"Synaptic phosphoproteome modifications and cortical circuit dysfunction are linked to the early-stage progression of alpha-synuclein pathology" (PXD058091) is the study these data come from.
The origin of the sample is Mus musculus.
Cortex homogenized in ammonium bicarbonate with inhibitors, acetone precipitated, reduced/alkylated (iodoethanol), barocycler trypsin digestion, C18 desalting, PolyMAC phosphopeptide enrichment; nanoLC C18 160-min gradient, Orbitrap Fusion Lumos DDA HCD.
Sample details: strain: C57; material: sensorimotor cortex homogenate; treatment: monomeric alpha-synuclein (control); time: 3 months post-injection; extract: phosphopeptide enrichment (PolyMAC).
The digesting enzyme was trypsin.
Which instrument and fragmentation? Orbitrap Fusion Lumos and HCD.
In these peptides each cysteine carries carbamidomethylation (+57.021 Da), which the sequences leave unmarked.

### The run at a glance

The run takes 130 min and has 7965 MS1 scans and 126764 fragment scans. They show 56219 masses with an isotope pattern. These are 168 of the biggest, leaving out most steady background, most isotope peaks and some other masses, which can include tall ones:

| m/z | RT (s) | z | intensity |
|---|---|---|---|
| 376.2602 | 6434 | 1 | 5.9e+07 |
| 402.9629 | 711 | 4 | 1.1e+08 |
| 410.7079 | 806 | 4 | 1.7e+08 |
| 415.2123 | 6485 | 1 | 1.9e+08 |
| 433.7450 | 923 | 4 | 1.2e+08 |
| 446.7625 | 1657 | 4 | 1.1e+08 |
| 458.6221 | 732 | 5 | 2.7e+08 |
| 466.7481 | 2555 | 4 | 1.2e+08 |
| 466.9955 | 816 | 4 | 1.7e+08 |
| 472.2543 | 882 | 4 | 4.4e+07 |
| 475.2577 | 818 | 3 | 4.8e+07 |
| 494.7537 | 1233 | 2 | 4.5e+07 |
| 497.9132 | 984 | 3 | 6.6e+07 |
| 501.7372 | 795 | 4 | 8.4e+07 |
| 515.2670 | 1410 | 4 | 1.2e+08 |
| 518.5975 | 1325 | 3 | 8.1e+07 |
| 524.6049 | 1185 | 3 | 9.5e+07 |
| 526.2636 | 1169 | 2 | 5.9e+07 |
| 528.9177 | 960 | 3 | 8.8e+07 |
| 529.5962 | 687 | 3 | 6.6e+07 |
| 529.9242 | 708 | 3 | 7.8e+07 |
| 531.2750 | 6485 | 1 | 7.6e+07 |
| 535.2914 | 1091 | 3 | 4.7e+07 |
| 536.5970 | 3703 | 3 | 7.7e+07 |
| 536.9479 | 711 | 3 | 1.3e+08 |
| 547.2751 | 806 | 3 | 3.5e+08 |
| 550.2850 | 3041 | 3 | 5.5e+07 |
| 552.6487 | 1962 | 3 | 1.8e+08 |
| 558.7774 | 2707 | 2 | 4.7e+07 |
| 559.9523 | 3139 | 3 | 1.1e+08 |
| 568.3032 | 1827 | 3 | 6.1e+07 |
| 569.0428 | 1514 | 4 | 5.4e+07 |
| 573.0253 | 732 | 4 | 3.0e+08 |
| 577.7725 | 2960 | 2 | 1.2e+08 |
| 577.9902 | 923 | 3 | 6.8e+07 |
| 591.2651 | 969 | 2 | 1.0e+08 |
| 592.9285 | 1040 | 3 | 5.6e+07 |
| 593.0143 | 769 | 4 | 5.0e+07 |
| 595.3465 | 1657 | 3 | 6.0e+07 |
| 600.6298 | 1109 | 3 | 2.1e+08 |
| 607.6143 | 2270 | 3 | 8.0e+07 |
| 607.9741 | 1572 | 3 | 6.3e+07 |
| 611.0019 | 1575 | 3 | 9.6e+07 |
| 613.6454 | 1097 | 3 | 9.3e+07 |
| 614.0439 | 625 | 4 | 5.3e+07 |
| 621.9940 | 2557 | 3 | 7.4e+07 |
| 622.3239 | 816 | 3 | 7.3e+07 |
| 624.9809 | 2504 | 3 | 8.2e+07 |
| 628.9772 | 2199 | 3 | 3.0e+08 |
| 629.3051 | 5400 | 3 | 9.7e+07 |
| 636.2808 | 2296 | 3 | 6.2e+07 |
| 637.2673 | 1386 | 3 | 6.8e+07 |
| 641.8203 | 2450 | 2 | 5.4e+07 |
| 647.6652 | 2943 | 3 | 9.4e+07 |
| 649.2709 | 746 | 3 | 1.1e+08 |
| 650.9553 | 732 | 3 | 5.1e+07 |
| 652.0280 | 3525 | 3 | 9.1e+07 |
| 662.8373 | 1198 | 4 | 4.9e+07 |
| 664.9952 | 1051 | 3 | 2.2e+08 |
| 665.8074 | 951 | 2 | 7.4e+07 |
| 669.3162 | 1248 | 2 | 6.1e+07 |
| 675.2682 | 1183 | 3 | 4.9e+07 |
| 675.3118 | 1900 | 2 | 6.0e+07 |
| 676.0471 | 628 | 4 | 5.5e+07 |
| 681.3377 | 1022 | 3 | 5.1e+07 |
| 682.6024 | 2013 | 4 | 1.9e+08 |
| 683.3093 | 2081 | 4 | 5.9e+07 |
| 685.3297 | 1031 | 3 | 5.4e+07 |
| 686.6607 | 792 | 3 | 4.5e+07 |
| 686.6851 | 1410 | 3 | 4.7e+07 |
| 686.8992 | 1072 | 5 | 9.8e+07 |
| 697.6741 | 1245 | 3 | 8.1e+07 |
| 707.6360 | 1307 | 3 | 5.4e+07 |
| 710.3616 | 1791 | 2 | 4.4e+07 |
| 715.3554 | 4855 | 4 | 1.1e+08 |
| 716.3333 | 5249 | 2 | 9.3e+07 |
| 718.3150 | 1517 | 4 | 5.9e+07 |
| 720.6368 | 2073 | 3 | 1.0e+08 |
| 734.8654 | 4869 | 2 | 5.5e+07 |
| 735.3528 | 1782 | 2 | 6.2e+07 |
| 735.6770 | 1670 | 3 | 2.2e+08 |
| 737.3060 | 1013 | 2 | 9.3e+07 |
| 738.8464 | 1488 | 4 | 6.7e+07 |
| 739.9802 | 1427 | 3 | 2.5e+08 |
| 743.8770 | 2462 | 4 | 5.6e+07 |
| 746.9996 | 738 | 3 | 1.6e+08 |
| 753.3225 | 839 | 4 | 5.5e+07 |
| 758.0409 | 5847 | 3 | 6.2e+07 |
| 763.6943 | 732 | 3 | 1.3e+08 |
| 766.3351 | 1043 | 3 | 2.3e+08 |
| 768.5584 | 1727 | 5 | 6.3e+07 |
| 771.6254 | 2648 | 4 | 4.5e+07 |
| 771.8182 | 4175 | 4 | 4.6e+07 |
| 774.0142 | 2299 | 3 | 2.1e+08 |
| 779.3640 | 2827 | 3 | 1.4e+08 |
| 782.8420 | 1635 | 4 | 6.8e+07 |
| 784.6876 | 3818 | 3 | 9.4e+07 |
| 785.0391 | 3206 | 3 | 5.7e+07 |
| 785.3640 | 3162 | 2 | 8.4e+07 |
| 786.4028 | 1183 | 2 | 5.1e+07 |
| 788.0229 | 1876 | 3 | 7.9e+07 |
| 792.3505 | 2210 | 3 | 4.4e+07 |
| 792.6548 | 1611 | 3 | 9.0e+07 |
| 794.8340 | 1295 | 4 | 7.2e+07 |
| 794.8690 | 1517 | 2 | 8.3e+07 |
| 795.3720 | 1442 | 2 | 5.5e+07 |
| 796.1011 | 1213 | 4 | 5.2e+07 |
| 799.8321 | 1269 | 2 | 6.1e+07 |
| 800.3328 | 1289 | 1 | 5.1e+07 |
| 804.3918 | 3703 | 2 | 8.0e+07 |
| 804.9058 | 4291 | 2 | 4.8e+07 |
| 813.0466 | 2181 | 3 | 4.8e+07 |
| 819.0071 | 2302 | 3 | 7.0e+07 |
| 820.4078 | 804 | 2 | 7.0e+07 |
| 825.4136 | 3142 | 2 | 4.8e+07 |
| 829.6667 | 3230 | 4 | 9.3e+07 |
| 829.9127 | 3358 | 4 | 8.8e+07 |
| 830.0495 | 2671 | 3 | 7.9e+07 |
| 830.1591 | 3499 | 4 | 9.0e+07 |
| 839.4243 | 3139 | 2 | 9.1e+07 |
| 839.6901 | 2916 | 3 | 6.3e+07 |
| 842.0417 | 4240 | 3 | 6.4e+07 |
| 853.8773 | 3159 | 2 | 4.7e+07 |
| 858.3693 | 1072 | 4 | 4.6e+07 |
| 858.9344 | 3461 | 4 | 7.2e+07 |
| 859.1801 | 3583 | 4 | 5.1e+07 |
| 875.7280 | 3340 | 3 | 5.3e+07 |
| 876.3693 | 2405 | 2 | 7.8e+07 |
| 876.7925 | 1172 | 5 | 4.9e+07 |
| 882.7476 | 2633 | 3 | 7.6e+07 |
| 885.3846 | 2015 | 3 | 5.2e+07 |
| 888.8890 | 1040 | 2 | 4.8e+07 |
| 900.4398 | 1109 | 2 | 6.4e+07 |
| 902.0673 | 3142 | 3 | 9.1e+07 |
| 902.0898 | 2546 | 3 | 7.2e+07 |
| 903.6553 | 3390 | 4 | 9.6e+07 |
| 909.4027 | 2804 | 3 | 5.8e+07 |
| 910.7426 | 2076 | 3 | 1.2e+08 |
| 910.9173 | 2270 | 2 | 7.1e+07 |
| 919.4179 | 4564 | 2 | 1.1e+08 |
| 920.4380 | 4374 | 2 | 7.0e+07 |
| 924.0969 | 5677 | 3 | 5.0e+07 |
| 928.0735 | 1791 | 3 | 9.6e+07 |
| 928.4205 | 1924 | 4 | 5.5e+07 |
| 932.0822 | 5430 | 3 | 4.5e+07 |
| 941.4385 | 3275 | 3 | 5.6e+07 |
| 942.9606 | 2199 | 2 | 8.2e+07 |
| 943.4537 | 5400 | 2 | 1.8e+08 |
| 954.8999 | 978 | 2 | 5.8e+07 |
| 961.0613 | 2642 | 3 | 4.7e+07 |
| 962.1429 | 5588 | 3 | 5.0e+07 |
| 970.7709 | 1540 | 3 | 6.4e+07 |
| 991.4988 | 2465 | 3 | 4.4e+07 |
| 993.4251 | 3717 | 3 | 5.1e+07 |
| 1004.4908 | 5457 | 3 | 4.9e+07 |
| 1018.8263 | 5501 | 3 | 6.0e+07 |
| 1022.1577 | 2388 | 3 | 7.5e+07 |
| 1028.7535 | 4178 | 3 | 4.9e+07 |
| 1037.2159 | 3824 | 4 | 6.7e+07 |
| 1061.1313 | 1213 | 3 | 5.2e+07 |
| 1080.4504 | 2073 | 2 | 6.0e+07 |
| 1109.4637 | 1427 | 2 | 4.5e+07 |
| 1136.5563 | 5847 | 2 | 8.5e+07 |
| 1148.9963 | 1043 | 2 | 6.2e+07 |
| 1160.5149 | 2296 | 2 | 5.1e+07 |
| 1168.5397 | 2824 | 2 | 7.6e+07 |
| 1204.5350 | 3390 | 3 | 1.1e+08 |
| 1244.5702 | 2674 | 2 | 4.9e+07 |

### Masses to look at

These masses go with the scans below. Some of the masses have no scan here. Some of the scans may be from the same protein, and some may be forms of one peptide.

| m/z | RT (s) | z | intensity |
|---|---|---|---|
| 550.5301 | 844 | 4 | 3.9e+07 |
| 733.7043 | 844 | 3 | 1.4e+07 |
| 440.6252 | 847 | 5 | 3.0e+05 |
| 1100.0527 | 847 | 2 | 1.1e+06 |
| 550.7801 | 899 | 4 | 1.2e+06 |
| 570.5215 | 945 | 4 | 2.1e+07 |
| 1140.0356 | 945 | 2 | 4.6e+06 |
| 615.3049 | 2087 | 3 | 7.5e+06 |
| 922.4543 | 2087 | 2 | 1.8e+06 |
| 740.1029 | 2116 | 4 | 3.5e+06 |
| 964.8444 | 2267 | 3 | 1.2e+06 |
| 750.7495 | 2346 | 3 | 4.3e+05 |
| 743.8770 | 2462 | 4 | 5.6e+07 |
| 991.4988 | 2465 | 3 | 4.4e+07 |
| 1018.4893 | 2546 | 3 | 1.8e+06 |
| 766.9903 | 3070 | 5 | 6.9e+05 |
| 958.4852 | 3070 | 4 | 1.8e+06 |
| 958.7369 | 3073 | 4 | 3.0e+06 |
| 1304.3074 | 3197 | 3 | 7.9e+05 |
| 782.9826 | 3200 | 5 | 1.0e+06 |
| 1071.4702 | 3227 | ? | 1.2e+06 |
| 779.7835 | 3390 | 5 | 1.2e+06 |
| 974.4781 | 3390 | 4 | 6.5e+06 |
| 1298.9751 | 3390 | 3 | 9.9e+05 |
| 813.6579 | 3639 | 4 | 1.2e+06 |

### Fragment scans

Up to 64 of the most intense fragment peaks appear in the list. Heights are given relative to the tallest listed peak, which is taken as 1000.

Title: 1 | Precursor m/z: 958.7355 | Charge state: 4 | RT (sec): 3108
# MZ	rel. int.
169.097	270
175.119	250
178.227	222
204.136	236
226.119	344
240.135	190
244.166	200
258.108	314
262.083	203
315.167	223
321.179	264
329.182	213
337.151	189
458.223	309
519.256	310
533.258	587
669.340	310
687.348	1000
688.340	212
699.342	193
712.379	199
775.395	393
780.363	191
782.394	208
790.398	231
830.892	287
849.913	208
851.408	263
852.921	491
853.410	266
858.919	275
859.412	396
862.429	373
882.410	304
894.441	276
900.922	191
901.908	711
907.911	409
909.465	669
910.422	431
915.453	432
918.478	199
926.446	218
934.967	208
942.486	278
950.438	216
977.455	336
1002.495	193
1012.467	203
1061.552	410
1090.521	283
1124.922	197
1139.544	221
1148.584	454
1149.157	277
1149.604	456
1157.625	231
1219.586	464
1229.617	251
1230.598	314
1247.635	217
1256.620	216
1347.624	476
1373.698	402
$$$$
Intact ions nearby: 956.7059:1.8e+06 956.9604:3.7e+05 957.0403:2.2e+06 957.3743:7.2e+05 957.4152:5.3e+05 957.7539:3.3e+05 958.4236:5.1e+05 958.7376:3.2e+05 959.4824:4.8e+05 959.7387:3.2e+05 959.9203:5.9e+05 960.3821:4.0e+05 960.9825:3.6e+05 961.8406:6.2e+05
Leading candidate: M(ox)NQLLSRT(ph)PALSPQRPLTTQQPQSGTLKEPDSSK via the M+1 peak - 0.25 or M(ox)NQLLS(ph)RTPALSPQRPLTTQQPQSGTLKEPDSSK via the M+1 peak - 0.20 or M(ox)NQLLSRTPALS(ph)PQRPLTTQQPQSGTLKEPDSSK via the M+1 peak - 0.10
The doubt is over which residue is modified.
Ions assigned (top candidate): 321.179 -> y3; 533.258 -> y5; 687.348 -> y13++; 790.398 -> y7; 934.967 -> b16-H2O++; 942.486 -> b8-H3PO4; 1061.552 -> y10; 1148.584 -> y11; 1229.617 -> b21++; 1373.698 -> y13

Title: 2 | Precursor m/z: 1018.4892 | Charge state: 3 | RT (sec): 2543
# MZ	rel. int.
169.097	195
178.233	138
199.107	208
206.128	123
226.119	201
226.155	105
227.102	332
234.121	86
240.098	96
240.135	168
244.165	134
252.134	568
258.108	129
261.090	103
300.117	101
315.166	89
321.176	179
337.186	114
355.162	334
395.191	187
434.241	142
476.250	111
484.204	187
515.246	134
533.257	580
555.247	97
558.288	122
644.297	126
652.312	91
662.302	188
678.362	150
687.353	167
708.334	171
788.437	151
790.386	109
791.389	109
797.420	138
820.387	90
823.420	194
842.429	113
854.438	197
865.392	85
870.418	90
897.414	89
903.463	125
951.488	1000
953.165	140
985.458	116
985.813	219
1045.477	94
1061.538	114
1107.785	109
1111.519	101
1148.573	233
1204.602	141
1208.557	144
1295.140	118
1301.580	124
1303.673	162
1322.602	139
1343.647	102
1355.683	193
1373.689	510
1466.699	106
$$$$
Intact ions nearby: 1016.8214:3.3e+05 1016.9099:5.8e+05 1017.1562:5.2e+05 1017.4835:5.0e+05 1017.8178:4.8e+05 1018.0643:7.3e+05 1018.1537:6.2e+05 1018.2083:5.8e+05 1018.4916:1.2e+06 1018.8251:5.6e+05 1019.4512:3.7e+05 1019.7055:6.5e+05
Leading candidate: T(ph)PALS(ph)PQRPLTTQQPQSGTLKEPDSSK via the M+1 peak - 0.45 or TPALS(ph)PQRPLT(ph)TQQPQSGTLKEPDSSK via the M+1 peak - 0.20 or TPALS(ph)PQRPLTT(ph)QQPQSGTLKEPDSSK via the M+1 peak - 0.15
The doubt is over which residue is modified.
Ions assigned (top candidate): 252.134 -> b3-H3PO4; 300.117 -> int(PDS); 321.176 -> y3; 515.246 -> y5-H2O; 533.257 -> y5; 644.297 -> y6-H2O; 662.302 -> y6; 687.353 -> y13++; 790.386 -> y7; 791.389 -> b14-H3PO4++; 903.463 -> y8; 1061.538 -> y10; 1148.573 -> y11; 1322.602 -> b11; 1343.647 -> y24-NH3++; 1355.683 -> y13-H2O; 1373.689 -> y13

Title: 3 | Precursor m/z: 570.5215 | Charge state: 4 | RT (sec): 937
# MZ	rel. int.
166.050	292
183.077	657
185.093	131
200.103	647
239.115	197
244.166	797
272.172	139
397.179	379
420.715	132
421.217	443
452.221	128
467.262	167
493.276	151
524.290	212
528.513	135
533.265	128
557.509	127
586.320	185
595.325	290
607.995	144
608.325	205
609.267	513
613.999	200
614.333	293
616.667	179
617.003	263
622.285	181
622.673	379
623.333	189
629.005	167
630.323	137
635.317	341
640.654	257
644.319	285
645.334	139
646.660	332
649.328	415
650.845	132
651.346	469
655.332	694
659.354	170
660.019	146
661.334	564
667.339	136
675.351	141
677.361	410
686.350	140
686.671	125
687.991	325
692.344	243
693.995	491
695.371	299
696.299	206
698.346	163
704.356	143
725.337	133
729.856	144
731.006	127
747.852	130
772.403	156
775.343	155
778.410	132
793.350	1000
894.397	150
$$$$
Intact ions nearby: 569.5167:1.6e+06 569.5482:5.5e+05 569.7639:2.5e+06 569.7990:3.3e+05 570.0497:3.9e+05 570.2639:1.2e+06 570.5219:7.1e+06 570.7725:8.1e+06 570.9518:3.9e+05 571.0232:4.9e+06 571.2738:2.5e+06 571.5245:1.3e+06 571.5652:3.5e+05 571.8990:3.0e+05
Leading candidate: AQGQIRS(ph)PTKTHTPSPTS(ph)PK - 0.70 or AQGQIRS(ph)PTKTHTPSPT(ph)SPK - 0.05 or AQGQIRSPT(ph)KTHTPSPTS(ph)PK - 0.05
The doubt is over which residue is modified.
Ions assigned (top candidate): 183.077 -> b2-NH3; 200.103 -> b2; 239.115 -> b3-H2O; 244.166 -> y2; 397.179 -> y7++; 609.267 -> y5; 622.285 -> y11-NH3++; 693.995 -> y18+++; 695.371 -> y7-H3PO4; 696.299 -> y6; 729.856 -> y13++; 775.343 -> y7-H2O; 793.350 -> y7; 894.397 -> y8

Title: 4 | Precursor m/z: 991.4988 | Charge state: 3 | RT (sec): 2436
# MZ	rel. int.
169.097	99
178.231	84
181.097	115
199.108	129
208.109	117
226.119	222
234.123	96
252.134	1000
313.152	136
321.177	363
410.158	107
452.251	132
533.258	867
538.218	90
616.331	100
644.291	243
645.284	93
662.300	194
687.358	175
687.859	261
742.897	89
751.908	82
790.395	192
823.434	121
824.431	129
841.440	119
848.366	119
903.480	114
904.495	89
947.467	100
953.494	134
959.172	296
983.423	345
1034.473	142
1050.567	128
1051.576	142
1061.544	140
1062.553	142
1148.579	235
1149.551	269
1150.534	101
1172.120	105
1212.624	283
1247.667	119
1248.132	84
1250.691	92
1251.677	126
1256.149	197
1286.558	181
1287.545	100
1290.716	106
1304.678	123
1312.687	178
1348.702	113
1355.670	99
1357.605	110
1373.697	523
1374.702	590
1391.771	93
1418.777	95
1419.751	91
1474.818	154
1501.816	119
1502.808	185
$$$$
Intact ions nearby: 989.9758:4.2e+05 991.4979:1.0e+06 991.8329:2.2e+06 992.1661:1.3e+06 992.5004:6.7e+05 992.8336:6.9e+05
Leading candidate: TPALS(ph)PQRPLTTQQPQSGTLKEPDSSK - 0.55 or T(ph)PALSPQRPLTTQQPQSGTLKEPDSSK - 0.25 or TPALSPQRPLT(ph)TQQPQSGTLKEPDSSK - 0.05
The doubt is over which residue is modified.
Ions assigned (top candidate): 169.097 -> int(PA); 181.097 -> b2-H2O; 199.108 -> b2; 226.119 -> int(PQ); 252.134 -> b3-H2O; 313.152 -> int(PQS); 321.177 -> y3; 533.258 -> y5; 644.291 -> y6-H2O; 662.300 -> y6; 790.395 -> y7; 903.480 -> y8; 947.467 -> b17-H2O++; 1061.544 -> y10; 1062.553 -> y10 isotope; 1148.579 -> y11; 1355.670 -> y13-H2O; 1373.697 -> y13; 1374.702 -> y13 isotope; 1501.816 -> b14-H3PO4; 1502.808 -> b14-H3PO4 isotope

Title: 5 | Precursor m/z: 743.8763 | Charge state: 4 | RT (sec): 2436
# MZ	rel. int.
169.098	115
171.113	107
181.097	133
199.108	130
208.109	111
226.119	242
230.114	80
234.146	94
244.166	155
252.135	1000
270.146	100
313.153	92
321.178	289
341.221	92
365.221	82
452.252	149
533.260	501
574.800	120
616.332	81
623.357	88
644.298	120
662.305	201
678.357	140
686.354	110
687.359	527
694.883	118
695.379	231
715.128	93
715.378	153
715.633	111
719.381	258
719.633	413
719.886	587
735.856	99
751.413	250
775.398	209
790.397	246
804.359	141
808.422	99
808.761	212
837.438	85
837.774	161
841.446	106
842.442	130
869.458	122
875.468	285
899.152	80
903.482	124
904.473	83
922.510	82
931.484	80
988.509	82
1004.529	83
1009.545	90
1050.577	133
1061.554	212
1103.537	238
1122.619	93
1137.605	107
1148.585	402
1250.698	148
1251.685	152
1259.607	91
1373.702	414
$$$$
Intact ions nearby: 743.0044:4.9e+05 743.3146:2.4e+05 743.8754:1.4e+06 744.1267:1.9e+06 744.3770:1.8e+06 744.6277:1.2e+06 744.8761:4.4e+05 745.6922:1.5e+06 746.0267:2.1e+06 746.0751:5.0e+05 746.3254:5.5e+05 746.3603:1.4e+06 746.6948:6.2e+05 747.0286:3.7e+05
Leading candidate: TPALS(ph)PQRPLTTQQPQSGTLKEPDSSK - 0.60 or TPALSPQRPLT(ph)TQQPQSGTLKEPDSSK - 0.20 or TPALSPQRPLTT(ph)QQPQSGTLKEPDSSK - 0.10
The doubt is over which residue is modified.
Ions assigned (top candidate): 169.098 -> int(PA); 171.113 -> a2; 181.097 -> b2-H2O; 199.108 -> b2; 226.119 -> int(PQ); 230.114 -> int(TQ); 234.146 -> y2; 252.135 -> b3-H2O; 270.146 -> b3; 313.153 -> int(PQS); 321.178 -> y3; 365.221 -> b4-H2O; 452.252 -> b5-H3PO4; 533.260 -> y5; 574.800 -> y11++; 623.357 -> b12-H3PO4++; 644.298 -> y6-H2O; 662.305 -> y6; 687.359 -> y13++; 719.381 -> precursor-H3PO4++++; 719.633 -> precursor-H3PO4++++ isotope; 719.886 -> precursor-H3PO4++++ 2nd isotope; 751.413 -> b14-H3PO4++; 790.397 -> y7; 808.422 -> y22+++; 808.761 -> y22+++ isotope; 903.482 -> y8; 1004.529 -> y9; 1061.554 -> y10; 1148.585 -> y11; 1259.607 -> y12-NH3; 1373.702 -> y13

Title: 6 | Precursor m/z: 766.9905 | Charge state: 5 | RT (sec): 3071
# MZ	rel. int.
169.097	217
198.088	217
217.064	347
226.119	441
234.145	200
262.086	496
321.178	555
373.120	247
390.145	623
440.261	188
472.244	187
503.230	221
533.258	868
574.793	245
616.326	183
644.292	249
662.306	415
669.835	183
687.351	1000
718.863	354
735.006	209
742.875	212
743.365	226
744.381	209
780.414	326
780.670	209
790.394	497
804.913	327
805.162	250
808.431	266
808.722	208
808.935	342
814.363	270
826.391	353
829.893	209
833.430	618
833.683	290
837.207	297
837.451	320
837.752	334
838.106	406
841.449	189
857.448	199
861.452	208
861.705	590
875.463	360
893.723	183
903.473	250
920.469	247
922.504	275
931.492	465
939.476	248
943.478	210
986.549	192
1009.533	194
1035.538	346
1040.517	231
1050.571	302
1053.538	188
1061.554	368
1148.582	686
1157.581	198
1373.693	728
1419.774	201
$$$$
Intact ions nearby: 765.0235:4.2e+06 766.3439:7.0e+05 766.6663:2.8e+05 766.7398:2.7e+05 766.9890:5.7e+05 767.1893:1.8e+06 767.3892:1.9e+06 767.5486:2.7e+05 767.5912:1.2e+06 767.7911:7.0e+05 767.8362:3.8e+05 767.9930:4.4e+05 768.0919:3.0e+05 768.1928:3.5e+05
Leading candidate: M(ox)NQLLSRT(ph)PALSPQRPLTTQQPQSGTLKEPDSSK - 0.45 or M(ox)NQLLSRTPALS(ph)PQRPLTTQQPQSGTLKEPDSSK - 0.25 or M(ox)NQLLS(ph)RTPALSPQRPLTTQQPQSGTLKEPDSSK - 0.20
The doubt is over which residue is modified.
Ions assigned (top candidate): 198.088 -> b2-CH4SO; 234.145 -> y2; 262.086 -> b2; 321.178 -> y3; 373.120 -> b3-NH3; 390.145 -> b3; 503.230 -> b4; 533.258 -> y5; 574.793 -> y11++; 644.292 -> y6-H2O; 662.306 -> y6; 687.351 -> y13++; 790.394 -> y7; 808.431 -> y22+++; 903.473 -> y8; 1061.554 -> y10; 1148.582 -> y11; 1373.693 -> y13

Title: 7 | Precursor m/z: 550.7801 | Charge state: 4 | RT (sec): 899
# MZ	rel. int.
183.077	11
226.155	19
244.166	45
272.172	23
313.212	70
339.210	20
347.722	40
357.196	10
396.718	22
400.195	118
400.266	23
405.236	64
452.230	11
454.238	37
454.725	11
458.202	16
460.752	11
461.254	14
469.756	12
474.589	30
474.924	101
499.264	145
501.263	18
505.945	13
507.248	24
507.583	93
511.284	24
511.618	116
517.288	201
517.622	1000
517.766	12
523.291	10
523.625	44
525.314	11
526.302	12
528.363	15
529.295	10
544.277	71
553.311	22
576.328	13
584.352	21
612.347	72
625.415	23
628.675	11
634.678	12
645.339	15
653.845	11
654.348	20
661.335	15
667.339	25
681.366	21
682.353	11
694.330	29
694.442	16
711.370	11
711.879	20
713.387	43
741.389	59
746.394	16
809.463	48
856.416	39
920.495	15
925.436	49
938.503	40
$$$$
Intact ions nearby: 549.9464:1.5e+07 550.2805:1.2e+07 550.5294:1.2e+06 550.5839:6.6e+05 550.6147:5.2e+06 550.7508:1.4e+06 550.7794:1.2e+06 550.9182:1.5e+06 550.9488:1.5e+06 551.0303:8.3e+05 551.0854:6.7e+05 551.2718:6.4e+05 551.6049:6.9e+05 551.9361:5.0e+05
Leading candidate: AQGQIRSPTKTHT(ph)PSPTSPK via the M+1 peak - 0.50 or AQGQIRSPTKT(ph)HTPSPTSPK via the M+1 peak - 0.15 or AQGQIRS(ph)PTKTHTPSPTSPK via the M+1 peak - 0.10
The doubt is over which residue is modified.
Ions assigned (top candidate): 183.077 -> b2-NH3; 226.155 -> y2-H2O; 244.166 -> y2; 357.196 -> y7++; 461.254 -> b9-H2O++; 511.284 -> y5-H2O; 517.766 -> y10-H3PO4++; 529.295 -> y5; 667.339 -> y18+++; 713.387 -> y7

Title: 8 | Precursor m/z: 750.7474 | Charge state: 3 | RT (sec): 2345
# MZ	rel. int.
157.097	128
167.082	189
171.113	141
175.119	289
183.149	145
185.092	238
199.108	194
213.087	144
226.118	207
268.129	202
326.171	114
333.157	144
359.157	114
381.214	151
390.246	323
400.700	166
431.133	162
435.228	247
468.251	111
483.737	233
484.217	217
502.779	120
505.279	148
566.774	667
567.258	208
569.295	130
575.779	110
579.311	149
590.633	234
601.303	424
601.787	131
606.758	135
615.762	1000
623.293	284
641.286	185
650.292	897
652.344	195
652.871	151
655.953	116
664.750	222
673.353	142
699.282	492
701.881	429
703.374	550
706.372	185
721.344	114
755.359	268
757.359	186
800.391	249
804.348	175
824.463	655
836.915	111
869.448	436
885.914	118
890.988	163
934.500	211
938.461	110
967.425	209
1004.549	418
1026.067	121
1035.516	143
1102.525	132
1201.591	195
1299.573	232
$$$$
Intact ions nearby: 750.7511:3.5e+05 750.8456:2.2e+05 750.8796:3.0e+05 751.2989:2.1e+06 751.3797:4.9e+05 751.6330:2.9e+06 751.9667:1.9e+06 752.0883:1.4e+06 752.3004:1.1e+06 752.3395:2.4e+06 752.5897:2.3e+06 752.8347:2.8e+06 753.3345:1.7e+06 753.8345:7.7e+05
Leading candidate: unidentified

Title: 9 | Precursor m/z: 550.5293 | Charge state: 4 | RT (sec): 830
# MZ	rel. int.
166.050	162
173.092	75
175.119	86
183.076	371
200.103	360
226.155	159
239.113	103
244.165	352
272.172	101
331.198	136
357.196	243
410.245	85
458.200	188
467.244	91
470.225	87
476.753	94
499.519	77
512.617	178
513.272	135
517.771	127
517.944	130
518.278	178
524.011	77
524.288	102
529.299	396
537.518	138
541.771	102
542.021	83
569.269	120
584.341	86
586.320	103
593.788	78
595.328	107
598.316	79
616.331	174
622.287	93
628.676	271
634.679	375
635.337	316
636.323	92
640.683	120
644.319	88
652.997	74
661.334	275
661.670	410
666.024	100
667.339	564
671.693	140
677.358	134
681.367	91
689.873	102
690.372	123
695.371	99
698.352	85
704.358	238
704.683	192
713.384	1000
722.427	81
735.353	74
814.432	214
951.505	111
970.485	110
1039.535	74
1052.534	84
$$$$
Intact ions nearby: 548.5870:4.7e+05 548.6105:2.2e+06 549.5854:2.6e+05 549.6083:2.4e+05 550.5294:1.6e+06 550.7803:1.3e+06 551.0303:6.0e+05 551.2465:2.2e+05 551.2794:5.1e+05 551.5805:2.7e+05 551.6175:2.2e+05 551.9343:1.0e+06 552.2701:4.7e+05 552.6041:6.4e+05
Leading candidate: AQGQIRS(ph)PTKTHTPSPTSPK - 0.90
Ions assigned: 183.076 -> b2-NH3; 200.103 -> b2; 226.155 -> y2-H2O; 239.113 -> b3-H2O; 244.165 -> y2; 331.198 -> y3; 357.196 -> y7++; 467.244 -> y9-H2O++; 470.225 -> int(PSPTS); 517.771 -> y10-H2O++; 529.299 -> y5; 598.316 -> y6-H2O; 616.331 -> y6; 667.339 -> y18+++; 689.873 -> y13++; 690.372 -> y13++ isotope; 695.371 -> y7-H2O; 713.384 -> y7; 735.353 -> b13-NH3++; 814.432 -> y8; 1052.534 -> y10

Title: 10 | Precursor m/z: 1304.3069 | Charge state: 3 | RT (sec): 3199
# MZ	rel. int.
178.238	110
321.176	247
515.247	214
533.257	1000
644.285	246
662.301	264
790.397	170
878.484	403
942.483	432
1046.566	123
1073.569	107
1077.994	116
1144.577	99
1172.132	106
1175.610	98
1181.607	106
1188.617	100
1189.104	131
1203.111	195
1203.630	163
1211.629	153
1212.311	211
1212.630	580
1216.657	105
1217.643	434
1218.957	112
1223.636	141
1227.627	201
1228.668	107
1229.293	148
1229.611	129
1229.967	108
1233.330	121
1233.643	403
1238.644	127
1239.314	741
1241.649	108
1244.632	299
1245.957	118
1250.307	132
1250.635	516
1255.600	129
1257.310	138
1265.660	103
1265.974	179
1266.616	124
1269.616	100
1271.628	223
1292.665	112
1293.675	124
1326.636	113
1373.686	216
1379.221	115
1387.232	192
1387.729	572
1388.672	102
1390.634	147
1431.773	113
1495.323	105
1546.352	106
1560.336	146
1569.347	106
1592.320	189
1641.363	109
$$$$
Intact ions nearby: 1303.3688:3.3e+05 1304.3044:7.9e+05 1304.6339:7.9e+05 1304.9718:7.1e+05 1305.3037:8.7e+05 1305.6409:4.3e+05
Leading candidate: M(ox)NQLLSRT(ph)PALS(ph)PQRPLTTQQPQSGTLKEPDSSK - 0.30 or M(ox)NQLLS(ph)RTPALS(ph)PQRPLTTQQPQSGTLKEPDSSK - 0.10
The doubt is over which residue is modified.
Ions assigned (top candidate): 321.176 -> y3; 515.247 -> y5-H2O; 533.257 -> y5; 644.285 -> y6-H2O; 662.301 -> y6; 790.397 -> y7; 942.483 -> b8-H3PO4; 1203.111 -> y22-H2O++; 1203.630 -> y22-NH3++; 1269.616 -> b21++; 1271.628 -> precursor-H3PO4+++; 1373.686 -> y13; 1387.232 -> y26-H3PO4++; 1387.729 -> y26-H3PO4++ isotope

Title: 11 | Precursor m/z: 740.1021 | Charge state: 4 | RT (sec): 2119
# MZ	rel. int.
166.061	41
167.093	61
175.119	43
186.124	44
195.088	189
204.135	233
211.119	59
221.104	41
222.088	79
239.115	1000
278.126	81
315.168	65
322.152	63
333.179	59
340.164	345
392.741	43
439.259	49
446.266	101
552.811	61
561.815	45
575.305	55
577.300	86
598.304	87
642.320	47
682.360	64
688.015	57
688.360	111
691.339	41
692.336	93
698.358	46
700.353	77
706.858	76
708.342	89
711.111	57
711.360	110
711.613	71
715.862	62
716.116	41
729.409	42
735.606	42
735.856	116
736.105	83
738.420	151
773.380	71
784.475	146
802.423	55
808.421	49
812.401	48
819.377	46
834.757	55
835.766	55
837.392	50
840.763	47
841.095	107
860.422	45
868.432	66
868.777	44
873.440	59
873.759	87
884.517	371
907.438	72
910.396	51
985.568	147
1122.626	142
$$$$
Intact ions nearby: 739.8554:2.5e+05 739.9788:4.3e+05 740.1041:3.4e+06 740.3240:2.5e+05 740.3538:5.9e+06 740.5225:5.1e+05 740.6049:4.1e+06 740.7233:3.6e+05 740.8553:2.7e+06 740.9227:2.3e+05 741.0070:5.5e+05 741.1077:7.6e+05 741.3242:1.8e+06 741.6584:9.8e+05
Leading candidate: THTPSPTS(ph)PKSNS(ph)PQKHTPVLELEGK - 0.25 or THTPS(ph)PTS(ph)PKSNSPQKHTPVLELEGK - 0.20 or THTPS(ph)PTSPKSNS(ph)PQKHTPVLELEGK - 0.15 or THTPSPTSPKS(ph)NS(ph)PQKHTPVLELEGK - 0.05
The doubt is over which residue is modified.
Ions assigned (top candidate): 167.093 -> y3++; 186.124 -> y2-H2O; 204.135 -> y2; 211.119 -> a2; 221.104 -> b2-H2O; 239.115 -> b2; 315.168 -> y3-H2O; 322.152 -> b3-H2O; 333.179 -> y3; 340.164 -> b3; 439.259 -> int(PVLE); 446.266 -> y4; 552.811 -> y10-H2O++; 561.815 -> y10++; 575.305 -> y5; 729.409 -> y13-H2O++; 735.606 -> precursor-H2O++++; 735.856 -> precursor-NH3++++; 736.105 -> precursor-NH3++++ isotope; 738.420 -> y13++; 884.517 -> y8; 985.568 -> y9; 1122.626 -> y10

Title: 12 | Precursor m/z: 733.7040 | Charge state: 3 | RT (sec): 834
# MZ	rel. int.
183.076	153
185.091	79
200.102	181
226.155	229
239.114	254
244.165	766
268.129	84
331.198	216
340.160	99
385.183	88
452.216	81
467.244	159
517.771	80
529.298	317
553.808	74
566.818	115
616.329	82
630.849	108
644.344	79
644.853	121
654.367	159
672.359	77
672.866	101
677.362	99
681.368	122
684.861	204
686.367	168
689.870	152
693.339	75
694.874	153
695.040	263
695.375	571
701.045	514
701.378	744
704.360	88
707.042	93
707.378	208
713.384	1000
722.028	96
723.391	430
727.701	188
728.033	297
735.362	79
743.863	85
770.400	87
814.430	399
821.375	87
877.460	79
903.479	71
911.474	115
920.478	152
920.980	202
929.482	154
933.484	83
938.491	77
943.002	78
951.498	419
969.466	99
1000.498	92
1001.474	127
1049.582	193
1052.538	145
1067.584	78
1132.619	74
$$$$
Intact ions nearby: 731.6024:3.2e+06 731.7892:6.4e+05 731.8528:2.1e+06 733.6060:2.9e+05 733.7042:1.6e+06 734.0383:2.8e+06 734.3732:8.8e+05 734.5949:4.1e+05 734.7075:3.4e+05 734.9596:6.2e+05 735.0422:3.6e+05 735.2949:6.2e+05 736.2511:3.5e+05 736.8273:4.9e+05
Same neutral mass as scan 9, in a different charge state and at about the same time. The peaks in common include that scan's y2, y3, y5, y6, y7, y8, y10 and y13++.
Leading candidate: AQGQIRS(ph)PTKTHTPSPTSPK - 0.99
Ions assigned: 183.076 -> b2-NH3; 185.091 -> int(PS); 200.102 -> b2; 226.155 -> y2-H2O; 239.114 -> b3-H2O; 244.165 -> y2; 331.198 -> y3; 340.160 -> int(THT); 385.183 -> b4; 467.244 -> y9-H2O++; 517.771 -> y10-H2O++; 529.298 -> y5; 616.329 -> y6; 644.344 -> b12-H3PO4++; 654.367 -> b6; 689.870 -> y13++; 693.339 -> b12++; 694.874 -> b13-H3PO4++; 695.375 -> y7-H2O; 701.045 -> precursor-H3PO4+++; 701.378 -> precursor-H3PO4+++ isotope; 713.384 -> y7; 723.391 -> b7-H3PO4; 727.701 -> precursor-H2O+++; 728.033 -> precursor-NH3+++; 743.863 -> b13++; 814.430 -> y8; 929.482 -> b18-H3PO4++; 933.484 -> y9-H2O; 951.498 -> y9; 969.466 -> b18-H2O++; 1000.498 -> y18++; 1049.582 -> b10-H3PO4; 1052.538 -> y10

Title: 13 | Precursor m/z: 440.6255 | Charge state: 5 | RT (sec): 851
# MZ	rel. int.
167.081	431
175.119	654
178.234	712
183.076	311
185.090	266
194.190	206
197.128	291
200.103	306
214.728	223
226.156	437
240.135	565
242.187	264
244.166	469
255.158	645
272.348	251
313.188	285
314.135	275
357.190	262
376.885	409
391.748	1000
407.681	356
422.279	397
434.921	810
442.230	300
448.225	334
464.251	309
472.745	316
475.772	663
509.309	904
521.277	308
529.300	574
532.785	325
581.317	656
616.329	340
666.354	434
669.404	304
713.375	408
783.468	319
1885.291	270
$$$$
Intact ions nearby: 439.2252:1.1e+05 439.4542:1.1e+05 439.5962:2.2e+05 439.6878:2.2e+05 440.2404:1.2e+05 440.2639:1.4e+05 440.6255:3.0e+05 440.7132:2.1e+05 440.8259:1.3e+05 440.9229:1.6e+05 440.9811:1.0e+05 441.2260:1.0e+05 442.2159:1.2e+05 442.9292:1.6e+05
Same neutral mass as scan 12, at another charge and at about the same time. Shared peaks include scan 12's b2, y2, y5, y6 and y7.
Leading candidate: AQGQIRS(ph)PTKTHTPSPTSPK - 0.65 or AQGQIRSPTKTHT(ph)PSPTSPK - 0.10 or AQGQIRSPT(ph)KTHTPSPTSPK - 0.05 or AQGQIRSPTKT(ph)HTPSPTSPK - 0.05
The doubt is over which residue is modified.
Ions assigned (top candidate): 183.076 -> b2-NH3; 200.103 -> b2; 226.156 -> y2-H2O; 244.166 -> y2; 313.188 -> y3-H2O; 357.190 -> y7++; 529.300 -> y5; 616.329 -> y6; 713.375 -> y7

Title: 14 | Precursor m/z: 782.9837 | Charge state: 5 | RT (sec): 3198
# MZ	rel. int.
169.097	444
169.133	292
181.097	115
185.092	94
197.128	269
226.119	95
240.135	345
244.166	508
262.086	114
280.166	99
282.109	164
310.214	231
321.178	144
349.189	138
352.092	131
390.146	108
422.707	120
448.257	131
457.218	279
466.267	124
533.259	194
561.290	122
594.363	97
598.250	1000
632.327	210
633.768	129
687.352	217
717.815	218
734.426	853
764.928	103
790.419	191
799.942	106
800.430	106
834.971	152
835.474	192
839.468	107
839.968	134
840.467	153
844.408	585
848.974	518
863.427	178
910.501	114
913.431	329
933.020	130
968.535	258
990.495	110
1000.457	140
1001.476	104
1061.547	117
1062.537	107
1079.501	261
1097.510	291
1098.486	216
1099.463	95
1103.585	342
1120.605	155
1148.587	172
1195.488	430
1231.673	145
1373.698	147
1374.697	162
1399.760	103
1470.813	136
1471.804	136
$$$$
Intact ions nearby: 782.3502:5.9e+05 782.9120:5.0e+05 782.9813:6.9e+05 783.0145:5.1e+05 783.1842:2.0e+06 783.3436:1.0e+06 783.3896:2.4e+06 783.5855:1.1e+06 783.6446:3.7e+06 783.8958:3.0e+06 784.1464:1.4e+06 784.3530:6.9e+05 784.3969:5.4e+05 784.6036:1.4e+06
Leading candidate: M(ox)NQLLSRT(ph)PALS(ph)PQRPLTTQQPQSGTLKEPDSSK - 0.25 or M(ox)NQLLS(ph)RTPALS(ph)PQRPLTTQQPQSGTLKEPDSSK - 0.15 or M(ox)NQLLS(ph)RT(ph)PALSPQRPLTTQQPQSGTLKEPDSSK - 0.05
The doubt is over which residue is modified.
Ions assigned (top candidate): 262.086 -> b2; 321.178 -> y3; 390.146 -> b3; 533.259 -> y5; 687.352 -> y13++; 1061.547 -> y10; 1148.587 -> y11; 1373.698 -> y13; 1374.697 -> y13 isotope

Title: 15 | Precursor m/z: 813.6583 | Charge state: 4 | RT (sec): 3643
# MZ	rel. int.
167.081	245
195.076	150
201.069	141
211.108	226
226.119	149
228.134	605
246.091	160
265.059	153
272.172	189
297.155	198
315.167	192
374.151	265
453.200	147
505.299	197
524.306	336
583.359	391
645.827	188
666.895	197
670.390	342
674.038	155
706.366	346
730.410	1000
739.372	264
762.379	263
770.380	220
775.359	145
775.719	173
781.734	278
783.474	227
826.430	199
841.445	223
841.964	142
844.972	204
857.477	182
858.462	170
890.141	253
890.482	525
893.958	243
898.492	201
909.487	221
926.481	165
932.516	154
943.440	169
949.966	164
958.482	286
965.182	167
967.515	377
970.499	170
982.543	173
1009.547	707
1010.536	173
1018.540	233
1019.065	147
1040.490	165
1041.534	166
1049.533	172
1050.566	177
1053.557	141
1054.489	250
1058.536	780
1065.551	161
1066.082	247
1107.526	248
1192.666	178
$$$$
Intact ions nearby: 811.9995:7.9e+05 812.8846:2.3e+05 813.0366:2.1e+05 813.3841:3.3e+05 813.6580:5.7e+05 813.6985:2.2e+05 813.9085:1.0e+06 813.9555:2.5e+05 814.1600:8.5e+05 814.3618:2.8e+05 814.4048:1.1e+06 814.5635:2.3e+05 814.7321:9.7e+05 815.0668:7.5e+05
Leading candidate: MNQLLSRT(ph)PALS(ph)PQRPLTTQQPQSGTLK - 0.50 or MNQLLS(ph)RTPALS(ph)PQRPLTTQQPQSGTLK - 0.35 or MNQLLS(ph)RT(ph)PALSPQRPLTTQQPQSGTLK - 0.05
The doubt is over which residue is modified.
Ions assigned (top candidate): 246.091 -> b2; 374.151 -> b3; 505.299 -> y5; 730.410 -> y7; 826.430 -> b7-NH3; 841.445 -> y8-NH3; 841.964 -> y15++; 858.462 -> y8; 890.482 -> y16++; 926.481 -> b8-H3PO4

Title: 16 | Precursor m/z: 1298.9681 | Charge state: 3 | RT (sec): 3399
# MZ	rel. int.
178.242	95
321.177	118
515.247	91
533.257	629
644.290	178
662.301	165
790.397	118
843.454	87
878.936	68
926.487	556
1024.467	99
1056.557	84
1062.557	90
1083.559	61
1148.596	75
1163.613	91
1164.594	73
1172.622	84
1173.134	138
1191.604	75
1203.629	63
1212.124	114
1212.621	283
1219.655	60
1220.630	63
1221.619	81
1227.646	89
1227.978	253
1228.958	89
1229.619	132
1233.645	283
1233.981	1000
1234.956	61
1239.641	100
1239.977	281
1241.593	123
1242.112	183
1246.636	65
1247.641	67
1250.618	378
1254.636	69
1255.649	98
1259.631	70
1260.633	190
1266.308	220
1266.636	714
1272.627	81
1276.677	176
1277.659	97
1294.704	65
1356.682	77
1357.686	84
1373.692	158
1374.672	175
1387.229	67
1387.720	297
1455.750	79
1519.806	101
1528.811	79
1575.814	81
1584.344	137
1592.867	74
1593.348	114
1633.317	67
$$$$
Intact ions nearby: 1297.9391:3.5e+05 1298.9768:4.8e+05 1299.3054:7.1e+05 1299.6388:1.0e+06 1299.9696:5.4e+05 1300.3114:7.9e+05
Leading candidate: MNQLLSRT(ph)PALS(ph)PQRPLTTQQPQSGTLKEPDSSK - 0.75 or MNQLLS(ph)RTPALS(ph)PQRPLTTQQPQSGTLKEPDSSK - 0.05
The doubt is over which residue is modified.
Ions assigned (top candidate): 321.177 -> y3; 515.247 -> y5-H2O; 533.257 -> y5; 644.290 -> y6-H2O; 662.301 -> y6; 790.397 -> y7; 843.454 -> b7; 926.487 -> b8-H3PO4; 1024.467 -> b8; 1163.613 -> y21++; 1203.629 -> y22-NH3++; 1212.124 -> y22++; 1212.621 -> b21-H3PO4++; 1246.636 -> y23-H3PO4++; 1266.308 -> precursor-H3PO4+++; 1266.636 -> precursor-H3PO4+++ isotope; 1356.682 -> y13-NH3; 1357.686 -> y13-NH3 isotope; 1373.692 -> y13; 1374.672 -> b12-H3PO4; 1387.229 -> y26-H3PO4++

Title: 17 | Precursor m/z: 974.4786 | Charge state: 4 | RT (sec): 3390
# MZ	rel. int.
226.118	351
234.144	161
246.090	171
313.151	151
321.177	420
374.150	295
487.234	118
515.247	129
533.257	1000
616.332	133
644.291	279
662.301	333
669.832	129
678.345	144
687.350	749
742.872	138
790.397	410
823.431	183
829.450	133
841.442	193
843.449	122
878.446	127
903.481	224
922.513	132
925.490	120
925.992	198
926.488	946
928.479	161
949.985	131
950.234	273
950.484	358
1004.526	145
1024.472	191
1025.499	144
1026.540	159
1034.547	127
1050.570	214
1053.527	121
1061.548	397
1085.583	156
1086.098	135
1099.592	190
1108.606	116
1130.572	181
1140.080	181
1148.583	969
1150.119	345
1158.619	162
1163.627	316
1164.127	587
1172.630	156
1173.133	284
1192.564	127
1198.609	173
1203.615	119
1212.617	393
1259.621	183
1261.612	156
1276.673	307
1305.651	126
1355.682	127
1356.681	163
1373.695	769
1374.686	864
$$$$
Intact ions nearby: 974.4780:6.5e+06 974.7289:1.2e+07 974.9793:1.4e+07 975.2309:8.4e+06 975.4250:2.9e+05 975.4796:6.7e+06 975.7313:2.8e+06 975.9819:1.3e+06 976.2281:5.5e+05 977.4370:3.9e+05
Leading candidate: MNQLLS(ph)RTPALS(ph)PQRPLTTQQPQSGTLKEPDSSK - 0.85 or MNQLLS(ph)RTPALSPQRPLT(ph)TQQPQSGTLKEPDSSK - 0.05 or MNQLLS(ph)RTPALSPQRPLTT(ph)QQPQSGTLKEPDSSK - 0.05
The doubt is over which residue is modified.
Ions assigned (top candidate): 226.118 -> int(PQ); 234.144 -> y2; 246.090 -> b2; 313.151 -> int(PQS); 321.177 -> y3; 374.150 -> b3; 487.234 -> b4; 515.247 -> y5-H2O; 533.257 -> y5; 644.291 -> y6-H2O; 662.301 -> y6; 678.345 -> y13-H2O++; 687.350 -> y13++; 742.872 -> y14-NH3++; 790.397 -> y7; 878.446 -> b15-H3PO4++; 903.481 -> y8; 926.488 -> b8-H3PO4; 949.985 -> precursor-H3PO4++++; 950.234 -> precursor-H3PO4++++ isotope; 950.484 -> precursor-H3PO4++++ 2nd isotope; 1004.526 -> y9; 1024.472 -> b8; 1061.548 -> y10; 1130.572 -> y11-H2O; 1148.583 -> y11; 1192.564 -> b10; 1203.615 -> y22-NH3++; 1212.617 -> b21-H3PO4++; 1259.621 -> y12-NH3; 1261.612 -> b21++; 1305.651 -> b11; 1355.682 -> y13-H2O; 1356.681 -> y13-NH3; 1373.695 -> y13

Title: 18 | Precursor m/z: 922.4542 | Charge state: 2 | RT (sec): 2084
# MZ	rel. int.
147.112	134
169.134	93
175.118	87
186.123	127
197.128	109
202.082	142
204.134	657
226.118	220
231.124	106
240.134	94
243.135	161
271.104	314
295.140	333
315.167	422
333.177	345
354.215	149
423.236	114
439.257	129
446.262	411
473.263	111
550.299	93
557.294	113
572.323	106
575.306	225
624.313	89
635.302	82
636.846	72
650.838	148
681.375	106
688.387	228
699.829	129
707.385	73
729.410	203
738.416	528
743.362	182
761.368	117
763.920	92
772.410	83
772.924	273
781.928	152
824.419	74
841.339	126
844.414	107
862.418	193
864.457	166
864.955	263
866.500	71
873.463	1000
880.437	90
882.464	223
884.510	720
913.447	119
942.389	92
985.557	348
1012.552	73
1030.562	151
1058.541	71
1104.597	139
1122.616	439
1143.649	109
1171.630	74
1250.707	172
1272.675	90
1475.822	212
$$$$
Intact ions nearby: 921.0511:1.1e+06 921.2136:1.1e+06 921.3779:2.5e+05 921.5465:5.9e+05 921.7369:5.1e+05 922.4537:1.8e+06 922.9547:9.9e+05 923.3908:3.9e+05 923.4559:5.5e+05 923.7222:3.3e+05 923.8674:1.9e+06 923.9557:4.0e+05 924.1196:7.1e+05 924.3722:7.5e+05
Leading candidate: SNS(ph)PQKHTPVLELEGK - 0.99
Ions assigned: 147.112 -> y1; 169.134 -> int(PV-CO); 186.123 -> y2-H2O; 197.128 -> int(PV); 202.082 -> b2; 204.134 -> y2; 226.118 -> int(PQ); 243.135 -> int(LE); 271.104 -> b3-H3PO4; 315.167 -> y3-H2O; 333.177 -> y3; 354.215 -> int(PQK); 439.257 -> int(PVLE); 446.262 -> y4; 557.294 -> y5-H2O; 575.306 -> y5; 624.313 -> b6-H3PO4; 635.302 -> b11++; 650.838 -> b12-H3PO4++; 681.375 -> y12-NH3++; 688.387 -> y6; 699.829 -> b12++; 707.385 -> b13-H3PO4++; 729.410 -> y13-H2O++; 738.416 -> y13++; 761.368 -> b7-H3PO4; 772.924 -> y14-H3PO4++; 841.339 -> b7-H2O; 862.418 -> b8-H3PO4; 866.500 -> y8-H2O; 873.463 -> precursor-H3PO4++; 884.510 -> y8; 913.447 -> precursor-H2O++; 942.389 -> b8-H2O; 985.557 -> y9; 1058.541 -> b10-H3PO4; 1104.597 -> y10-H2O; 1122.616 -> y10; 1171.630 -> b11-H3PO4; 1250.707 -> y11; 1475.822 -> y13

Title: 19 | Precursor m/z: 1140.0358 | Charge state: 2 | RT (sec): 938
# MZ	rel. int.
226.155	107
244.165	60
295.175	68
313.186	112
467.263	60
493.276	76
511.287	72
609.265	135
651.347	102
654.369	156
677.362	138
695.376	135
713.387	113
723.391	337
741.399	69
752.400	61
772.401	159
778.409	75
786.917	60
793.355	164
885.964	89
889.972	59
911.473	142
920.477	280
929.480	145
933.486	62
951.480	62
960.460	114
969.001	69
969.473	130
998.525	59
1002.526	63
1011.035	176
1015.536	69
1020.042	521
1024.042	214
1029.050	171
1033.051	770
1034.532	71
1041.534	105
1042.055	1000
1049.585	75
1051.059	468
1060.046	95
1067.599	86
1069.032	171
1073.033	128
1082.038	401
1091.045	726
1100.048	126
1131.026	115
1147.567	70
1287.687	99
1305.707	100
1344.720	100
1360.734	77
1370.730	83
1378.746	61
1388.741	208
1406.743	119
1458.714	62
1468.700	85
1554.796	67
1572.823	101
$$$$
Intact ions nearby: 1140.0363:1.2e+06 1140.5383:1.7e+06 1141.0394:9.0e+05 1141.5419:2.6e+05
Against scan 12, this peptide measures about 79.97 Da heavier. The peaks in common include that scan's b6 and y2. Shifted by that mass: that scan's y5 to 609.265, y7 to 793.355.
Leading candidate: AQGQIRS(ph)PTKTHTPSPTS(ph)PK - 0.75 or AQGQIRSPTKTHT(ph)PSPTS(ph)PK - 0.05
The doubt is over which residue is modified.
Ions assigned (top candidate): 226.155 -> y2-H2O; 244.165 -> y2; 313.186 -> y3-H3PO4; 511.287 -> y5-H3PO4; 609.265 -> y5; 654.369 -> b6; 695.376 -> y7-H3PO4; 723.391 -> b7-H3PO4; 786.917 -> b15-H3PO4++; 793.355 -> y7; 885.964 -> b17-H3PO4++; 933.486 -> y9-H3PO4; 969.473 -> b18-H3PO4++; 1034.532 -> y10-H3PO4; 1049.585 -> b10-H3PO4; 1091.045 -> precursor-H3PO4++; 1131.026 -> precursor-H2O++; 1147.567 -> b10; 1287.687 -> b12-H3PO4; 1360.734 -> y13-H3PO4; 1388.741 -> b13-H3PO4; 1458.714 -> y13; 1468.700 -> b13-H2O; 1572.823 -> b15-H3PO4

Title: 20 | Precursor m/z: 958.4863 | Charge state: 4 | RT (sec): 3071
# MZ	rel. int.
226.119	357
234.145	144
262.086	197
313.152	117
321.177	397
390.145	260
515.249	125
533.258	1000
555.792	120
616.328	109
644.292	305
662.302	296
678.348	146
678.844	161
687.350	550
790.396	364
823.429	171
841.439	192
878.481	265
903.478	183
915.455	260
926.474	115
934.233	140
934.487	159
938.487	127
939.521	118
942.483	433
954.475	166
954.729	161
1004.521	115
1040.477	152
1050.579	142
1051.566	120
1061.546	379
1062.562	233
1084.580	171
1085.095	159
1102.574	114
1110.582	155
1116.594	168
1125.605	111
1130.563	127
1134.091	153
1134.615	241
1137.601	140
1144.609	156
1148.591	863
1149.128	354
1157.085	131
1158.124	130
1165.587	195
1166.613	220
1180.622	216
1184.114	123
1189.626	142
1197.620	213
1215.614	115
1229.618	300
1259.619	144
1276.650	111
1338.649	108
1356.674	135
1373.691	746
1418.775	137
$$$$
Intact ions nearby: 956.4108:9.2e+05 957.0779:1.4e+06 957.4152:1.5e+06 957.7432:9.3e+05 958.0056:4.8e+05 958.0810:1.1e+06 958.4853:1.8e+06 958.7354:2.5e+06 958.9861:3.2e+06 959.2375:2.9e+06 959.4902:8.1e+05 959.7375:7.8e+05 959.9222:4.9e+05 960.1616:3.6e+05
Against scan 17, this peptide measures about 63.97 Da lighter. Shared peaks include that scan's y6, y7, y8, y9, y10, y11, y13 and y13++. Shifted by that mass, divided by the ion's charge: scan 17's b21++ to 1229.618.
Leading candidate: M(ox)NQLLS(ph)RTPALSPQRPLTTQQPQSGTLKEPDSSK - 0.65 or M(ox)NQLLSRT(ph)PALSPQRPLTTQQPQSGTLKEPDSSK - 0.30
The doubt is over which residue is modified.
Ions assigned (top candidate): 226.119 -> int(PQ); 234.145 -> y2; 262.086 -> b2; 313.152 -> int(SPQ); 321.177 -> y3; 390.145 -> b3; 515.249 -> y5-H2O; 533.258 -> y5; 555.792 -> b10-H3PO4++; 644.292 -> y6-H2O; 662.302 -> y6; 678.348 -> y13-H2O++; 678.844 -> y13-NH3++; 687.350 -> y13++; 790.396 -> y7; 841.439 -> b7-H3PO4; 903.478 -> y8; 942.483 -> b8-H3PO4; 1004.521 -> y9; 1061.546 -> y10; 1110.582 -> b10-H3PO4; 1116.594 -> b20-H3PO4++; 1130.563 -> y11-H2O; 1148.591 -> y11; 1157.085 -> b20-NH3++; 1165.587 -> b20++; 1180.622 -> b21-H3PO4++; 1229.618 -> b21++; 1259.619 -> y12-NH3; 1276.650 -> y12; 1356.674 -> y13-NH3; 1373.691 -> y13

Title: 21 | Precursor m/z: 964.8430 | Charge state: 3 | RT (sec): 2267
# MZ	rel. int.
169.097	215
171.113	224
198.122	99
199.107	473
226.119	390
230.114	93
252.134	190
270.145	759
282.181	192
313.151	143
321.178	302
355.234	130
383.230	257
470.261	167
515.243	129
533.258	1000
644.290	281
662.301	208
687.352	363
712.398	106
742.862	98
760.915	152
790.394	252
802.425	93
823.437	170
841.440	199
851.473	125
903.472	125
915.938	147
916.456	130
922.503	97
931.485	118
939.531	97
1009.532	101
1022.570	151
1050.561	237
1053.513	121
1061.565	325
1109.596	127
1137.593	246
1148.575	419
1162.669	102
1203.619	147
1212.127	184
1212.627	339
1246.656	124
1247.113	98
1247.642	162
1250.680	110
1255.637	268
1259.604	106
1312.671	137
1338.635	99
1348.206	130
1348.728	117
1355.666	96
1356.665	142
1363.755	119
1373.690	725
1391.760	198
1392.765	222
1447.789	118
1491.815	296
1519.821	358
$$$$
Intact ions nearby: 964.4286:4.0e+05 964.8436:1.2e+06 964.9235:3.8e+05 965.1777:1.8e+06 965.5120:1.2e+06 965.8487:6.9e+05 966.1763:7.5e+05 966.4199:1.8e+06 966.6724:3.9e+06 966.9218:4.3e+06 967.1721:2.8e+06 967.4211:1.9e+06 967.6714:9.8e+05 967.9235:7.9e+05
Compared with scan 17, the neutral mass is about 1002.38 Da lighter. The peaks in common include that scan's y3, y5, y6, y7, y8, y11, y13 and y13++.
Leading candidate: TPALSPQRPLTTQQPQSGTLKEPDSSK - 0.99
Ions assigned: 169.097 -> int(PA); 171.113 -> a2; 198.122 -> int(PQ-CO); 199.107 -> b2; 226.119 -> int(PQ); 230.114 -> int(TQ); 252.134 -> b3-H2O; 270.145 -> b3; 282.181 -> int(PAL); 313.151 -> int(SPQ); 321.178 -> y3; 355.234 -> a4; 383.230 -> b4; 470.261 -> b5; 515.243 -> y5-H2O; 533.258 -> y5; 644.290 -> y6-H2O; 662.301 -> y6; 687.352 -> y13++; 742.862 -> y14-NH3++; 790.394 -> y7; 851.473 -> b8; 903.472 -> y8; 916.456 -> y17++; 1148.575 -> y11; 1162.669 -> b11; 1203.619 -> y22-NH3++; 1212.127 -> y22++; 1212.627 -> y22++ isotope; 1255.637 -> y23++; 1259.604 -> y12-NH3; 1355.666 -> y13-H2O; 1356.665 -> y13-NH3; 1373.690 -> y13; 1391.760 -> b13; 1392.765 -> b13 isotope; 1519.821 -> b14

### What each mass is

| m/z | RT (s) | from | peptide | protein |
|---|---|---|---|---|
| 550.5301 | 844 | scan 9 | AQGQIRS(ph)PTKTHTPSPTSPK | Cap2 |
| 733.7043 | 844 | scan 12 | AQGQIRS(ph)PTKTHTPSPTSPK | Cap2 |
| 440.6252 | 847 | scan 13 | AQGQIRS(ph)PTKTHTPSPTSPK (site uncertain) | Cap2 |
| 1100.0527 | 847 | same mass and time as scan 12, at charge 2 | AQGQIRS(ph)PTKTHTPSPTSPK | Cap2 |
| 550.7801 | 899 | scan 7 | AQGQIRSPTKTHT(ph)PSPTSPK via the M+1 peak (uncertain) | Cap2, if the peptide is right |
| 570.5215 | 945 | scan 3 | AQGQIRS(ph)PTKTHTPSPTS(ph)PK (uncertain) | Cap2, if the peptide is right |
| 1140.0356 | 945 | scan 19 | AQGQIRS(ph)PTKTHTPSPTS(ph)PK (uncertain) | Cap2, if the peptide is right |
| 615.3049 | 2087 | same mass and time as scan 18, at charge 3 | SNS(ph)PQKHTPVLELEGK | Cap2 |
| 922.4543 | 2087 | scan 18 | SNS(ph)PQKHTPVLELEGK | Cap2 |
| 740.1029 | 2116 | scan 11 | THTPSPTS(ph)PKSNS(ph)PQKHTPVLELEGK (only a guess) | Cap2, if the peptide is right |
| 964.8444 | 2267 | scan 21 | TPALSPQRPLTTQQPQSGTLKEPDSSK | Syn2 |
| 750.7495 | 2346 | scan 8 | not assigned | - |
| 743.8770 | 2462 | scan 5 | TPALS(ph)PQRPLTTQQPQSGTLKEPDSSK (site uncertain) | Syn2 |
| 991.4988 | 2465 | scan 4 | TPALS(ph)PQRPLTTQQPQSGTLKEPDSSK (site uncertain) | Syn2 |
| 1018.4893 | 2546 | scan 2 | T(ph)PALS(ph)PQRPLTTQQPQSGTLKEPDSSK via the M+1 peak (only a guess) | Syn2, if the peptide is right |
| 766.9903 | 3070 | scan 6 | M(ox)NQLLSRT(ph)PALSPQRPLTTQQPQSGTLKEPDSSK (site uncertain) | Syn2 |
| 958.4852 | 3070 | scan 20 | M(ox)NQLLS(ph)RTPALSPQRPLTTQQPQSGTLKEPDSSK (site uncertain) | Syn2 |
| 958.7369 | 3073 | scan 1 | M(ox)NQLLSRT(ph)PALSPQRPLTTQQPQSGTLKEPDSSK via the M+1 peak (only a guess) | Syn2, if the peptide is right |
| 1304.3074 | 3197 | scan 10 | M(ox)NQLLSRT(ph)PALS(ph)PQRPLTTQQPQSGTLKEPDSSK (only a guess) | Syn2, if the peptide is right |
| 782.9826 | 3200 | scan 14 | M(ox)NQLLSRT(ph)PALS(ph)PQRPLTTQQPQSGTLKEPDSSK (only a guess) | Syn2, if the peptide is right |
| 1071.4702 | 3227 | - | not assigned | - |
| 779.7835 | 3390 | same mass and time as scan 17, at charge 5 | MNQLLS(ph)RTPALS(ph)PQRPLTTQQPQSGTLKEPDSSK (site uncertain) | Syn2 |
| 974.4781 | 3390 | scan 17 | MNQLLS(ph)RTPALS(ph)PQRPLTTQQPQSGTLKEPDSSK (site uncertain) | Syn2 |
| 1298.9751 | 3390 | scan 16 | MNQLLSRT(ph)PALS(ph)PQRPLTTQQPQSGTLKEPDSSK (uncertain) | Syn2, if the peptide is right |
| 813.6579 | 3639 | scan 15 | MNQLLSRT(ph)PALS(ph)PQRPLTTQQPQSGTLK (site uncertain) | Syn2 |

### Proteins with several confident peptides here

- Scans 4, 5, 6, 15, 17, 20 and 21: 3 peptides of Synapsin-2 (Syn2, Q64332). These scans cover residues 415-448 of its 586 residues. Scans 1, 2, 10, 14 and 16 may belong here too.
- Scans 9, 12, 13 and 18: 2 peptides of Adenylyl cyclase-associated protein 2 (Cap2, Q9CYT6). These scans cover residues 294-329 of its 476 residues. Scans 3, 7, 11 and 19 may belong here too.